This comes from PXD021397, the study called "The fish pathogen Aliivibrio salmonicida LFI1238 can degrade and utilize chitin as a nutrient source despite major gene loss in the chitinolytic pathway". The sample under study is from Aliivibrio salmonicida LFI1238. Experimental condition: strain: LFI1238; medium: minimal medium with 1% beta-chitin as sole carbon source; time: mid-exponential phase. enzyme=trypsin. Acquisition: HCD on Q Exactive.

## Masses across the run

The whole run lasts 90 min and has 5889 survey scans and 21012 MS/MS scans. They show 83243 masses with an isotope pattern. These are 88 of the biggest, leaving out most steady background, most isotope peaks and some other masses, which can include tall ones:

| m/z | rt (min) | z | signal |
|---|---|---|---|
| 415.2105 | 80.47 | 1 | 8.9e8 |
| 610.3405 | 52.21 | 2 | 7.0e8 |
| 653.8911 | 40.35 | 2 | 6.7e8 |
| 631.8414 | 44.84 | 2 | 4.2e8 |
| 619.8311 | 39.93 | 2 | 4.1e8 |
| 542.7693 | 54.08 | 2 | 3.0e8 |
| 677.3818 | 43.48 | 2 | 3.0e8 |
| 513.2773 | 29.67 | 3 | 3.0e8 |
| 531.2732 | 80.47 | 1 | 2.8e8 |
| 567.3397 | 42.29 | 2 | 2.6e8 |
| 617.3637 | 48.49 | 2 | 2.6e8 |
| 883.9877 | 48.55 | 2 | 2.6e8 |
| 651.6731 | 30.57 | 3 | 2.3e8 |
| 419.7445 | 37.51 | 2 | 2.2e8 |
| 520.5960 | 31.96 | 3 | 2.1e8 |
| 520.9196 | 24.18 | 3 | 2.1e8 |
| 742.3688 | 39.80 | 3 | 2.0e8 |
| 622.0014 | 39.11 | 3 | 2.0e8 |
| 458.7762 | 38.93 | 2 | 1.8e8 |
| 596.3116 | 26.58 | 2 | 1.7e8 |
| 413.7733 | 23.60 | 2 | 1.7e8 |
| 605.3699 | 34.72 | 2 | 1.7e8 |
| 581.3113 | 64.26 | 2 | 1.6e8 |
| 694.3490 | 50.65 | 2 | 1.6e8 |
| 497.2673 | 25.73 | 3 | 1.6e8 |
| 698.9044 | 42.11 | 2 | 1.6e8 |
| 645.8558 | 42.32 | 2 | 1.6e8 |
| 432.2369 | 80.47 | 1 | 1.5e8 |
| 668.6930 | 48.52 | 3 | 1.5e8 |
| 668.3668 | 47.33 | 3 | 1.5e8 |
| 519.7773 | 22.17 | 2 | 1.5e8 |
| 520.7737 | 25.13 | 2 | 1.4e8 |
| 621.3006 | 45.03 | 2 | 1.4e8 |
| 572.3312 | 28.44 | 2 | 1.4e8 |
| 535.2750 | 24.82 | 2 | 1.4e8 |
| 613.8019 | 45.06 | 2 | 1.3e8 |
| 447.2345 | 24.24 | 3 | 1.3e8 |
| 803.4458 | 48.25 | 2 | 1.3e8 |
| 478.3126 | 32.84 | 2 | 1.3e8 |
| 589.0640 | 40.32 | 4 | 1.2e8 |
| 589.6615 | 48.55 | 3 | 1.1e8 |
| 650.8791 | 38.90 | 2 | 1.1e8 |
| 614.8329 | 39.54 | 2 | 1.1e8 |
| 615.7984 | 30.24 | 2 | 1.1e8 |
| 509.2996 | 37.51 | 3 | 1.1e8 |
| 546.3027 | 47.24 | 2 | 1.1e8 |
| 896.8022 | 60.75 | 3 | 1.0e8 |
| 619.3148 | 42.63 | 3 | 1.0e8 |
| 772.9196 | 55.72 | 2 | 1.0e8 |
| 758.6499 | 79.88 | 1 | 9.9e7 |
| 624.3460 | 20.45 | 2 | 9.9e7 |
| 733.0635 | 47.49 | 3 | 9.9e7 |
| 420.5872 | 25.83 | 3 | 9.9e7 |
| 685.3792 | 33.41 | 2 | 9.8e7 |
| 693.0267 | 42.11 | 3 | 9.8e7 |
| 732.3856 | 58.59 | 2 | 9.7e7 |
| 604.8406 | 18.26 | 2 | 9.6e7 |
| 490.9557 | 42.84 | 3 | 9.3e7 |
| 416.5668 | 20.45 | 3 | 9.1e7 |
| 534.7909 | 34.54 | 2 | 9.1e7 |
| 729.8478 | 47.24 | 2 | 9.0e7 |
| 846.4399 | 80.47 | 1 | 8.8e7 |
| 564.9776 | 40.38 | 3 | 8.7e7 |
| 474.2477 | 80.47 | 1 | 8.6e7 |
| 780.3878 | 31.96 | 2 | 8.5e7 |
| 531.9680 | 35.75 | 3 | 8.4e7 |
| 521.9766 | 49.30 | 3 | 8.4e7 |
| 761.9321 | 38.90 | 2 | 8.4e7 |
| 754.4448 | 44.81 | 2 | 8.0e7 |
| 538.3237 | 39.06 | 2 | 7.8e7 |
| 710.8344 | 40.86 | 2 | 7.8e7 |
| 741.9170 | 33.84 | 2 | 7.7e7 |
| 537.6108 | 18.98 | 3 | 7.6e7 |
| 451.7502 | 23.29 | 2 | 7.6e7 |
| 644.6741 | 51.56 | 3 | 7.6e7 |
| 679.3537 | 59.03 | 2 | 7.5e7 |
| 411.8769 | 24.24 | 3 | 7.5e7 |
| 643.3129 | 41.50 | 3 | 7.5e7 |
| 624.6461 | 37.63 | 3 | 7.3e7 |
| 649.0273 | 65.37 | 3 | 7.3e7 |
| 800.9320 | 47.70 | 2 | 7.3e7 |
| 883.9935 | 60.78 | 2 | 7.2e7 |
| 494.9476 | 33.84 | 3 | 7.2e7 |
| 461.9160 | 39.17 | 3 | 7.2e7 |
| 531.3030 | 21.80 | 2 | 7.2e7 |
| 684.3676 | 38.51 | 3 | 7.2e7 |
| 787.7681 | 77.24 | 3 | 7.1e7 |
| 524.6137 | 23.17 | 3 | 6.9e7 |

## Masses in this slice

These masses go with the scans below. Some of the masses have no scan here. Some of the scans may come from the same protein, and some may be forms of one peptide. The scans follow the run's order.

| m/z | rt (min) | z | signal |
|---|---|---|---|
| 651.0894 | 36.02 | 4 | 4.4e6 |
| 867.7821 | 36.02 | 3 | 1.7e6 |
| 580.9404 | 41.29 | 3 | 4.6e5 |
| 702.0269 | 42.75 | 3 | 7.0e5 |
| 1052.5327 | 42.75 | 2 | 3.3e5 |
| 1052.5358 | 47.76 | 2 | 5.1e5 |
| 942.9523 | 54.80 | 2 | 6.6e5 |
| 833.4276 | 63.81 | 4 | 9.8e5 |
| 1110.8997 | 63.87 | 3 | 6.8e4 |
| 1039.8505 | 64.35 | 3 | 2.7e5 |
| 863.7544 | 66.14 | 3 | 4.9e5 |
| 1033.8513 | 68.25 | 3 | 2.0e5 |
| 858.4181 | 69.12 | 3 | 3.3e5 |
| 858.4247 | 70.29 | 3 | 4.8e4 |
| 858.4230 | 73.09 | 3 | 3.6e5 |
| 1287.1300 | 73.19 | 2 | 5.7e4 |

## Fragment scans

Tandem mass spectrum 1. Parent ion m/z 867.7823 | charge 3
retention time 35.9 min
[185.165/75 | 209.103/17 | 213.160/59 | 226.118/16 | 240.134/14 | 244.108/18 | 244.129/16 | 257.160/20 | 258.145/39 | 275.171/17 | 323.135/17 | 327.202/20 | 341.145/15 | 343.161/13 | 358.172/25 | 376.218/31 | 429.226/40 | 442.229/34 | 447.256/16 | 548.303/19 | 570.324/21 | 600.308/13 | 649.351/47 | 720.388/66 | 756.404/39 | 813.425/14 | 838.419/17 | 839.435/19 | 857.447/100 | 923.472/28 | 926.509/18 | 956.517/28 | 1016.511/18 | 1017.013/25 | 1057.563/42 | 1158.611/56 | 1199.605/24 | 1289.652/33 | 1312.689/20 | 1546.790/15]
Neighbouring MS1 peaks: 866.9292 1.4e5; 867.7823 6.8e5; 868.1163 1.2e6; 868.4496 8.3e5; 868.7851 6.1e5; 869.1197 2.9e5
Annotated peaks: 275.171 [y2 +QK], 376.218 [y3 +T], 447.256 [y4 +A], 548.303 [y5 +T], 649.351 [y6 +T], 720.388 [y7 +A], 857.447 [y8 +H], 429.226 [y8 2+], 956.517 [y9 +V], 1057.563 [y10 +T], 1158.611 [y11 +T], 1289.652 [y12 +M], 1546.790 [y15 +SGL], 838.419 [y16 2+ +E], 923.472 [y18 2+ +GI], 1016.511 [y19 2+ +W], 213.160 [b2 +VL], 327.202 [b3 +N], 442.229 [b4 +D], 570.324 [b5 +K], 756.404 [b6 +W], 813.425 [b7 +G], 926.509 [b8 +I], 1199.605 [b11 +ESG], 600.308 [b11 2+], 1312.689 [b12 +L], 257.160 [y2-H2O], 258.145 [y2-NH3], 839.435 [y8-H2O], 185.165 [a2], 209.103 [HA internal], 244.108 [WG internal], 244.129 [DK internal], 343.161 [LND internal], 358.172 [NDK internal], 1017.013 [y19 2+ isotope]
Assignment: VLNDKWGIESGLMTTVHATTATQK (confident, 99%)

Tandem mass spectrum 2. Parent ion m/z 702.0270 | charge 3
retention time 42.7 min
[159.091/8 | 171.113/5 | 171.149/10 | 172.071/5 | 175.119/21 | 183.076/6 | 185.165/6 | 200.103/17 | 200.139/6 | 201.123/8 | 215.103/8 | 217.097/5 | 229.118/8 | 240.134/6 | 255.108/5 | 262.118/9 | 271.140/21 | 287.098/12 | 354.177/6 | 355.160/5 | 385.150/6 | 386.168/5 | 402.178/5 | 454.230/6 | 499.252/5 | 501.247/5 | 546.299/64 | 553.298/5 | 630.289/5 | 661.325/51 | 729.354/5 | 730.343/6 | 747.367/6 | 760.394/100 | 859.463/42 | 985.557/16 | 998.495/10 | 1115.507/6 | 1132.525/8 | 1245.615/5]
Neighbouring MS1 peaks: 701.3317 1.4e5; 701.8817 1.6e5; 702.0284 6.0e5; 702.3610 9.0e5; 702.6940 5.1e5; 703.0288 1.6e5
Annotated peaks: 175.119 [y1 +R], 546.299 [y5], 661.325 [y6 +N(deam)], 760.394 [y7 +V], 859.463 [y8 +V], 262.118 [b2 +FN], 747.367 [b7], 1132.525 [b11], 1245.615 [b12 +L], 402.178 [b4-H2O], 501.247 [b5-H2O], 630.289 [b6-H2O], 729.354 [b7-H2O], 730.343 [b7-NH3], 1115.507 [b11-NH3], 172.071 [NG internal], 201.123 [TV internal], 215.103 [VD internal], 229.118 [VE internal], 287.098 [DGN internal], 386.168 [VDGN internal]
Assignment: FNGTVEVVDGNLVVN(deam)GNTVR (probable, 90%)

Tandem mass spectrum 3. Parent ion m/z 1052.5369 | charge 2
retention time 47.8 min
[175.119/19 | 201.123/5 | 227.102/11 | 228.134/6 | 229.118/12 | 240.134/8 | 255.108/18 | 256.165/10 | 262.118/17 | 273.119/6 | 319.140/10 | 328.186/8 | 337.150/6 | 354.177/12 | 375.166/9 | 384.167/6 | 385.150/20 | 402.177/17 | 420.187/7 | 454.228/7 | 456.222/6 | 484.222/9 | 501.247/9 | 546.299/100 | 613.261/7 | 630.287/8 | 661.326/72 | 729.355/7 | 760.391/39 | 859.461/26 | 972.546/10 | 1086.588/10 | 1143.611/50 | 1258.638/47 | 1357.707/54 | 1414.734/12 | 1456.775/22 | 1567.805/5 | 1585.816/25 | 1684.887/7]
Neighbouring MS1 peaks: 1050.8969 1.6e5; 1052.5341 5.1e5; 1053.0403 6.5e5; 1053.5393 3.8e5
Same neutral mass as scan 2, in a different charge state, but 5 min later. Shared peaks include scan 2's b2, y1, y5, y6, y7 and y8.
Annotated peaks: 175.119 [y1 +R], 546.299 [y5], 661.326 [y6 +N(deam)], 760.391 [y7 +V], 859.461 [y8 +V], 972.546 [y9 +L], 1086.588 [y10 +N], 1143.611 [y11 +G], 1258.638 [y12 +D], 1357.707 [y13 +V], 1456.775 [y14 +V], 1585.816 [y15 +E], 1684.887 [y16 +V], 262.118 [b2 +FN], 319.140 [b3 +G], 420.187 [b4 +T], 1567.805 [y15-H2O], 402.177 [b4-H2O], 501.247 [b5-H2O], 630.287 [b6-H2O], 729.355 [b7-H2O], 201.123 [TV internal], 228.134 [NL internal], 229.118 [VE internal], 255.108 [NGT-H2O internal], 273.119 [NGT internal], 328.186 [VEV internal]
Assignment: FNGTVEVVDGNLVVN(deam)GNTVR (confident, 99%)

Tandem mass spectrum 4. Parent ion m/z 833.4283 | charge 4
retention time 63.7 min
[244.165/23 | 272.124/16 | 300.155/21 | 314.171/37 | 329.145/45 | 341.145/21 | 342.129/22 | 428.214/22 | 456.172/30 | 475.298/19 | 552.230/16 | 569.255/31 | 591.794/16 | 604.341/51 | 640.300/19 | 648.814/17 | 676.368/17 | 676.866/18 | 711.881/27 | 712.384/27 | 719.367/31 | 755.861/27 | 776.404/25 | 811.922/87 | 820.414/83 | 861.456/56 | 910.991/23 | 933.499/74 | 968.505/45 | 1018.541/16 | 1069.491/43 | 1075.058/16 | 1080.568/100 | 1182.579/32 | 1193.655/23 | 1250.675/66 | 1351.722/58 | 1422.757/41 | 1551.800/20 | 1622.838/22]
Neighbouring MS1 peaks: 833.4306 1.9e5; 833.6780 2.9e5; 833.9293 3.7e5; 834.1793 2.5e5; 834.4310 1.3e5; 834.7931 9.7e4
Annotated peaks: 475.298 [y4], 604.341 [y5 +E], 719.367 [y6 +D], 820.414 [y7 +T], 933.499 [y8 +L], 1080.568 [y9 +F], 1193.655 [y10 +L], 1250.675 [y11 +G], 1351.722 [y12 +T], 676.368 [y12 2+], 1422.757 [y13 +A], 711.881 [y13 2+], 1551.800 [y14 +E], 776.404 [y14 2+], 1622.838 [y15 +A], 811.922 [y15 2+], 861.456 [y16 2+ +V], 910.991 [y17 2+ +V], 968.505 [y18 2+ +D], 1075.058 [y20 2+ +NV], 341.145 [b3 +NPE], 456.172 [b4 +D], 569.255 [b5 +L], 1069.491 [b9], 1182.579 [b10 +I], 591.794 [b10 2+], 648.814 [b11 2+ +N], 755.861 [b13 2+ +VD], 552.230 [b5-NH3], 640.300 [b11-NH3 2+], 272.124 [AEA internal], 300.155 [DAI internal], 314.171 [VDV internal], 329.145 [NVD internal], 342.129 [PED internal], 428.214 [NVDV internal], 676.866 [y12 2+ isotope], 712.384 [y13 2+ isotope]
Assignment: NPEDLKWDAINVDVVAEATGLFLTDETARK (confident, 99%)

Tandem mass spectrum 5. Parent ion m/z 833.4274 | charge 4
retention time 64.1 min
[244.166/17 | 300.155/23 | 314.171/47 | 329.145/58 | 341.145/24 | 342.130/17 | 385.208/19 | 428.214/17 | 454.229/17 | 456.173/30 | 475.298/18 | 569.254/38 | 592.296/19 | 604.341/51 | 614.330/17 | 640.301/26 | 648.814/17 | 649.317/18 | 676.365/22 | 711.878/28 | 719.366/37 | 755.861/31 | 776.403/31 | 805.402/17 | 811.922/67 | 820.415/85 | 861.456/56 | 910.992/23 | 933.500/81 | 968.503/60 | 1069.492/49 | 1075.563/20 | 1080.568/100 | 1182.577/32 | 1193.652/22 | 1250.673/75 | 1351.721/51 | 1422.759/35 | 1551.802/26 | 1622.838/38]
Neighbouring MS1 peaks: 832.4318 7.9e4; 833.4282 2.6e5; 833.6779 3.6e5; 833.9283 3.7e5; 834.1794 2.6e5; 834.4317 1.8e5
The same precursor as scan 4 and at about the same time. Recurring here: that scan's y13 2+, y14, y14 2+, y15, y15 2+, y16 2+, y17 2+ and y18 2+.
Annotated peaks: 475.298 [y4], 604.341 [y5 +E], 719.366 [y6 +D], 820.415 [y7 +T], 933.500 [y8 +L], 1080.568 [y9 +F], 1193.652 [y10 +L], 1250.673 [y11 +G], 1351.721 [y12 +T], 676.365 [y12 2+], 1422.759 [y13 +A], 711.878 [y13 2+], 1551.802 [y14 +E], 776.403 [y14 2+], 1622.838 [y15 +A], 811.922 [y15 2+], 861.456 [y16 2+ +V], 910.992 [y17 2+ +V], 968.503 [y18 2+ +D], 341.145 [b3 +NPE], 456.173 [b4 +D], 569.254 [b5 +L], 1069.492 [b9], 1182.577 [b10 +I], 648.814 [b11 2+ +N], 755.861 [b13 2+ +VD], 805.402 [b14 2+ +V], 640.301 [b11-NH3 2+], 300.155 [DAI internal], 314.171 [VDV internal], 329.145 [NVD internal], 342.130 [PED internal], 385.208 [DVVA internal], 428.214 [NVDV internal], 649.317 [b11 2+ isotope]
Assignment: NPEDLKWDAINVDVVAEATGLFLTDETARK (confident, 99%)

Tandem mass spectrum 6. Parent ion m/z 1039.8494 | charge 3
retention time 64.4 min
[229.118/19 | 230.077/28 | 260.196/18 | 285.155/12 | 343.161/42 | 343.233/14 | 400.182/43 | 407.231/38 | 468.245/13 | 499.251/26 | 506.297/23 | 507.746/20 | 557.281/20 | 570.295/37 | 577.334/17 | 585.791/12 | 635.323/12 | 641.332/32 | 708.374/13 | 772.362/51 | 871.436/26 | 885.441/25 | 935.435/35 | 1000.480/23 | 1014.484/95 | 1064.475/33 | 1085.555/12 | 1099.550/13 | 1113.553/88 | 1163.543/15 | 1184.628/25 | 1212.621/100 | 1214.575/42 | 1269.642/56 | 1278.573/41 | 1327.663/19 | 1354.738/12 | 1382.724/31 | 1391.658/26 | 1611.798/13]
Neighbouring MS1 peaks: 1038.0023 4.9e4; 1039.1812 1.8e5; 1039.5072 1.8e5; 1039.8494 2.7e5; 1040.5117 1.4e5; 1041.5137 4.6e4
Annotated peaks: 260.196 [y2 +LK], 407.231 [y3 +M(ox)], 570.295 [y4 +Y], 641.332 [y5 +A], 935.435 [y7 +YM], 1064.475 [y8 +E], 1163.543 [y9 +V], 1278.573 [y10 +D], 1391.658 [y11 +I], 772.362 [b7], 885.441 [b8 +I], 1014.484 [b9 +E], 507.746 [b9 2+], 1113.553 [b10 +V], 557.281 [b10 2+], 1212.621 [b11 +V], 1269.642 [b12 +G], 635.323 [b12 2+], 1382.724 [b13 +I], 1611.798 [b15 +ND], 343.233 [y3-CH4SO], 506.297 [y4-CH4SO], 577.334 [y5-CH4SO], 708.374 [y6-CH4SO], 871.436 [y7-CH4SO], 1000.480 [y8-CH4SO], 1099.550 [y9-CH4SO], 1214.575 [y10-CH4SO], 1327.663 [y11-CH4SO], 1085.555 [a10], 1184.628 [a11], 1354.738 [a13], 229.118 [VE internal], 230.077 [ND internal], 285.155 [GIN internal], 343.161 [NDI internal], 400.182 [GIND internal]
Assignment: ASVERNDIEVVGINDLIDVEYMAYM(ox)LK with an M+2 precursor (confident, 98%)

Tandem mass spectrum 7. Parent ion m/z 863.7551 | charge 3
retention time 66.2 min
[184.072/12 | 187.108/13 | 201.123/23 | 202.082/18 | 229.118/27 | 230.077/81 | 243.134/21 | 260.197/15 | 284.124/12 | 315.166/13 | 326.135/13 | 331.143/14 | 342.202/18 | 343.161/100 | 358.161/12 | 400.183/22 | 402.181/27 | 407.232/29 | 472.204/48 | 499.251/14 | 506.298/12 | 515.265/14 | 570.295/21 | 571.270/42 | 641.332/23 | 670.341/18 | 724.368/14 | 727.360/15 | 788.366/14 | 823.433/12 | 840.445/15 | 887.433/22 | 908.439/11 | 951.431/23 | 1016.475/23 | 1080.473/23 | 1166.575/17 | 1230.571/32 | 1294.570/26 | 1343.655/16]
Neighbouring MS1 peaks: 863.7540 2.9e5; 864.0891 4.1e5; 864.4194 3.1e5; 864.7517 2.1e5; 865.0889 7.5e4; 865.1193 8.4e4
Annotated peaks: 260.197 [y2 +LK], 407.232 [y3 +M(ox)], 570.295 [y4 +Y], 641.332 [y5 +A], 788.366 [y6 +M(ox)], 951.431 [y7 +Y], 1080.473 [y8 +E], 1294.570 [y10 +DV], 230.077 [b2 +ND], 343.161 [b3 +I], 472.204 [b4 +E], 571.270 [b5 +V], 670.341 [b6 +V], 727.360 [b7 +G], 840.445 [b8 +I], 506.298 [y4-CH4SO], 724.368 [y6-CH4SO], 887.433 [y7-CH4SO], 1016.475 [y8-CH4SO], 1230.571 [y10-CH4SO], 1343.655 [y11-CH4SO], 326.135 [b3-NH3], 202.082 [a2], 315.166 [a3], 201.123 [DI-CO internal], 229.118 [DI internal], 243.134 [IE internal], 342.202 [IEV internal], 358.161 [DIE internal], 400.183 [GIND internal]
Assignment: NDIEVVGINDLIDVEYM(ox)AYM(ox)LK (confident, 99%)

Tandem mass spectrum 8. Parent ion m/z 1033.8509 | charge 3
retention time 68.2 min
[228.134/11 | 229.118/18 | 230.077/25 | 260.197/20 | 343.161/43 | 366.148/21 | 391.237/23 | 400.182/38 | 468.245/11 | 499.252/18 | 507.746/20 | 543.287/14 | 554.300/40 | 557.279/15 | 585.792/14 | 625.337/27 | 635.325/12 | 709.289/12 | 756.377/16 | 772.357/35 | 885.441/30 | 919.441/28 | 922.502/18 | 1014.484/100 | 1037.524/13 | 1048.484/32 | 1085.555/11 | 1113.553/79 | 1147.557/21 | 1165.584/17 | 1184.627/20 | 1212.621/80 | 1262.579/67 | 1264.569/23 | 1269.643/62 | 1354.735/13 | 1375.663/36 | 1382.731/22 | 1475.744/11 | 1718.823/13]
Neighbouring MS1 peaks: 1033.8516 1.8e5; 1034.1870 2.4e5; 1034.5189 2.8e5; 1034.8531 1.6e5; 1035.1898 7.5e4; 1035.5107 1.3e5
Annotated peaks: 260.197 [y2 +LK], 391.237 [y3 +M], 554.300 [y4 +Y], 625.337 [y5 +A], 756.377 [y6 +M], 919.441 [y7 +Y], 1048.484 [y8 +E], 1147.557 [y9 +V], 1262.579 [y10 +D], 1375.663 [y11 +I], 543.287 [b5], 772.357 [b7 +ND], 885.441 [b8 +I], 1014.484 [b9 +E], 507.746 [b9 2+], 1113.553 [b10 +V], 557.279 [b10 2+], 1212.621 [b11 +V], 1269.643 [b12 +G], 635.325 [b12 2+], 1382.731 [b13 +I], 1085.555 [a10], 1184.627 [a11], 1354.735 [a13], 228.134 [IN internal], 229.118 [VE internal], 230.077 [ND internal], 343.161 [NDI internal], 366.148 [YMA internal], 400.182 [GIND internal]
Assignment: ASVERNDIEVVGINDLIDVEYMAYMLK (confident, 99%)

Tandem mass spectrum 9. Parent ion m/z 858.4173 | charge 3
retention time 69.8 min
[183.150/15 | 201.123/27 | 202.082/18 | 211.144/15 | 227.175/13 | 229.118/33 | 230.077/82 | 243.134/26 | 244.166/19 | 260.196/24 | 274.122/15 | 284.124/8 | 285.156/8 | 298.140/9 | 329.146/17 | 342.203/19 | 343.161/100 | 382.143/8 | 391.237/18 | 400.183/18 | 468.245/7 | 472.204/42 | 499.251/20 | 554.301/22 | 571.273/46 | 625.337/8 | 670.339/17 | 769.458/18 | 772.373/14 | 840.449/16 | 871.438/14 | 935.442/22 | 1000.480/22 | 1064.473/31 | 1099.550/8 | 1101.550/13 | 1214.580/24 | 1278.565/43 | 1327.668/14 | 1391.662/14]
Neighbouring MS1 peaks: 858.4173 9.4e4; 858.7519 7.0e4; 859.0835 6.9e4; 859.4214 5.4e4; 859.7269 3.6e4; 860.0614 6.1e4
Compared with scan 7, the neutral mass is about 16.01 Da lighter. Recurring here: that scan's b2, b3, b4, b5, b6, b8 and y2. Shifted by that mass: scan 7's y8 to 1064.473, y10 to 1278.565.
Annotated peaks: 260.196 [y2 +LK], 391.237 [y3 +M], 554.301 [y4 +Y], 625.337 [y5 +A], 772.373 [y6 +M(ox)], 935.442 [y7 +Y], 1064.473 [y8 +E], 1278.565 [y10 +DV], 1391.662 [y11 +I], 230.077 [b2 +ND], 343.161 [b3 +I], 472.204 [b4 +E], 571.273 [b5 +V], 670.339 [b6 +V], 840.449 [b8 +GI], 871.438 [y7-CH4SO], 1000.480 [y8-CH4SO], 1099.550 [y9-CH4SO], 1214.580 [y10-CH4SO], 1327.668 [y11-CH4SO], 202.082 [a2], 201.123 [DI-CO internal], 227.175 [LI internal], 229.118 [DI internal], 243.134 [IE internal], 285.156 [GIN internal], 342.203 [IEV internal], 382.143 [YM(ox)A internal], 400.183 [GIND internal]
Assignment: NDIEVVGINDLIDVEYM(ox)AYMLK (probable, 90%)

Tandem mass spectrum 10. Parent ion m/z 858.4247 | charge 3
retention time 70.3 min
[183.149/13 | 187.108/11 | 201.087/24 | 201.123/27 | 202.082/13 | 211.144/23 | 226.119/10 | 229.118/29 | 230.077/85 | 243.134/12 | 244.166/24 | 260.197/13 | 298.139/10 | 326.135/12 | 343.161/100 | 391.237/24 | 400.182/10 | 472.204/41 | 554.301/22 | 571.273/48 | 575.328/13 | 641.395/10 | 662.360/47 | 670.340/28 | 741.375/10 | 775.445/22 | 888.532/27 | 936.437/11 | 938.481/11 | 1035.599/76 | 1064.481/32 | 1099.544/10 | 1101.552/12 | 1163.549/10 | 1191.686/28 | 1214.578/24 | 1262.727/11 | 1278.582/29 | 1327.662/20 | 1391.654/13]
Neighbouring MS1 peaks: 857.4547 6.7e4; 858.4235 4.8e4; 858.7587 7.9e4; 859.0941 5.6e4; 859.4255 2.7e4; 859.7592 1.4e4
The same precursor as scan 9 and at about the same time. Shared peaks include scan 9's b5, b6, y2, y3, y4, y8, y10 and y11.
Annotated peaks: 260.197 [y2 +LK], 391.237 [y3 +M], 554.301 [y4 +Y], 1064.481 [y8], 1163.549 [y9 +V], 1278.582 [y10 +D], 1391.654 [y11 +I], 230.077 [b2 +ND], 343.161 [b3 +I], 472.204 [b4 +E], 571.273 [b5 +V], 670.340 [b6 +V], 1099.544 [y9-CH4SO], 1214.578 [y10-CH4SO], 1327.662 [y11-CH4SO], 326.135 [b3-NH3], 202.082 [a2], 201.123 [DI-CO internal], 229.118 [DI internal], 243.134 [IE internal], 400.182 [GIND internal]
Assignment: NDIEVVGINDLIDVEYM(ox)AYMLK (confident, 99%)

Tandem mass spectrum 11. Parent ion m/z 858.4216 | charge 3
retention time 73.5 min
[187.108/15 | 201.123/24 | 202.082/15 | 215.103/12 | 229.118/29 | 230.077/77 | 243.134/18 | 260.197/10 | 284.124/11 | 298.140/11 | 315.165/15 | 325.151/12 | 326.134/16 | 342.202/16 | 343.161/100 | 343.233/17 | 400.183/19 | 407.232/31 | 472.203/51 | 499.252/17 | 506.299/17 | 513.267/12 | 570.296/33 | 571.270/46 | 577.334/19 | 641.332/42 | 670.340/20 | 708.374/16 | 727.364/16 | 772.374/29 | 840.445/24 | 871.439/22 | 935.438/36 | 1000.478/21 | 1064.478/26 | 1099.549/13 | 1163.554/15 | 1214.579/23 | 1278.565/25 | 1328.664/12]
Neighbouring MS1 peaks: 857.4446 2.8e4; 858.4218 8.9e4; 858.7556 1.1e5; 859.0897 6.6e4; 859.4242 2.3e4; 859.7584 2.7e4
Same precursor as scan 10, but 3 min later. A modification may sit on another residue here, which would move the fragments between the two sites. The peaks in common include that scan's b3, b4, b5, b6, y2, y8, y9 and y10.
Annotated peaks: 260.197 [y2 +LK], 407.232 [y3 +M(ox)], 570.296 [y4 +Y], 641.332 [y5 +A], 772.374 [y6 +M], 935.438 [y7 +Y], 1064.478 [y8 +E], 1163.554 [y9 +V], 1278.565 [y10 +D], 230.077 [b2 +ND], 343.161 [b3 +I], 472.203 [b4 +E], 571.270 [b5 +V], 670.340 [b6 +V], 727.364 [b7 +G], 840.445 [b8 +I], 343.233 [y3-CH4SO], 506.299 [y4-CH4SO], 577.334 [y5-CH4SO], 708.374 [y6-CH4SO], 871.439 [y7-CH4SO], 1000.478 [y8-CH4SO], 1099.549 [y9-CH4SO], 1214.579 [y10-CH4SO], 325.151 [b3-H2O], 326.134 [b3-NH3], 202.082 [a2], 315.165 [a3], 187.108 [DV-CO internal], 201.123 [DI-CO internal], 215.103 [DV internal], 229.118 [DI internal], 243.134 [IE internal], 342.202 [IEV internal], 400.183 [GIND internal]
Assignment: NDIEVVGINDLIDVEYMAYM(ox)LK (confident, 99%)

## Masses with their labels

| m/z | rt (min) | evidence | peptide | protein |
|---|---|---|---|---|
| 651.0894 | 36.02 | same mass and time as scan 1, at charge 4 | VLNDKWGIESGLMTTVHATTATQK | gap |
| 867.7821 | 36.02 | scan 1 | VLNDKWGIESGLMTTVHATTATQK | gap |
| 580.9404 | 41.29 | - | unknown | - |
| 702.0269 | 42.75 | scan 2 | FNGTVEVVDGNLVVN(deam)GNTVR | gap |
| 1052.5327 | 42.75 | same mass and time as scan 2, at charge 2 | FNGTVEVVDGNLVVN(deam)GNTVR | gap |
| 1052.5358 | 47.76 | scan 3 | FNGTVEVVDGNLVVN(deam)GNTVR | gap |
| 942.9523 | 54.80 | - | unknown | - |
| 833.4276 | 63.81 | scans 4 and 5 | NPEDLKWDAINVDVVAEATGLFLTDETARK | gap |
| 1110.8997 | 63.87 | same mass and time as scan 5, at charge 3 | NPEDLKWDAINVDVVAEATGLFLTDETARK | gap |
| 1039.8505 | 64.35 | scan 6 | ASVERNDIEVVGINDLIDVEYMAYM(ox)LK with an M+2 precursor | gap |
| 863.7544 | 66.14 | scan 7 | NDIEVVGINDLIDVEYM(ox)AYM(ox)LK | gap |
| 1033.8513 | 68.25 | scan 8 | ASVERNDIEVVGINDLIDVEYMAYMLK | gap |
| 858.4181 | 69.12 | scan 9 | NDIEVVGINDLIDVEYM(ox)AYMLK | gap |
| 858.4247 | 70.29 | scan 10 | NDIEVVGINDLIDVEYM(ox)AYMLK | gap |
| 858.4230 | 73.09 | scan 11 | NDIEVVGINDLIDVEYMAYM(ox)LK | gap |
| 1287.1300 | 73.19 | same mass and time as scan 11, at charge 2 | NDIEVVGINDLIDVEYMAYM(ox)LK | gap |

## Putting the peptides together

- Scans 1, 2, 3, 4, 5, 6, 7, 8, 9, 10 and 11: 5 peptides of Glyceraldehyde-3-phosphate dehydrogenase (gap, B6ENP0). These scans cover residues 20-46, 54-73, 79-108 and 160-183 of its 330 residues.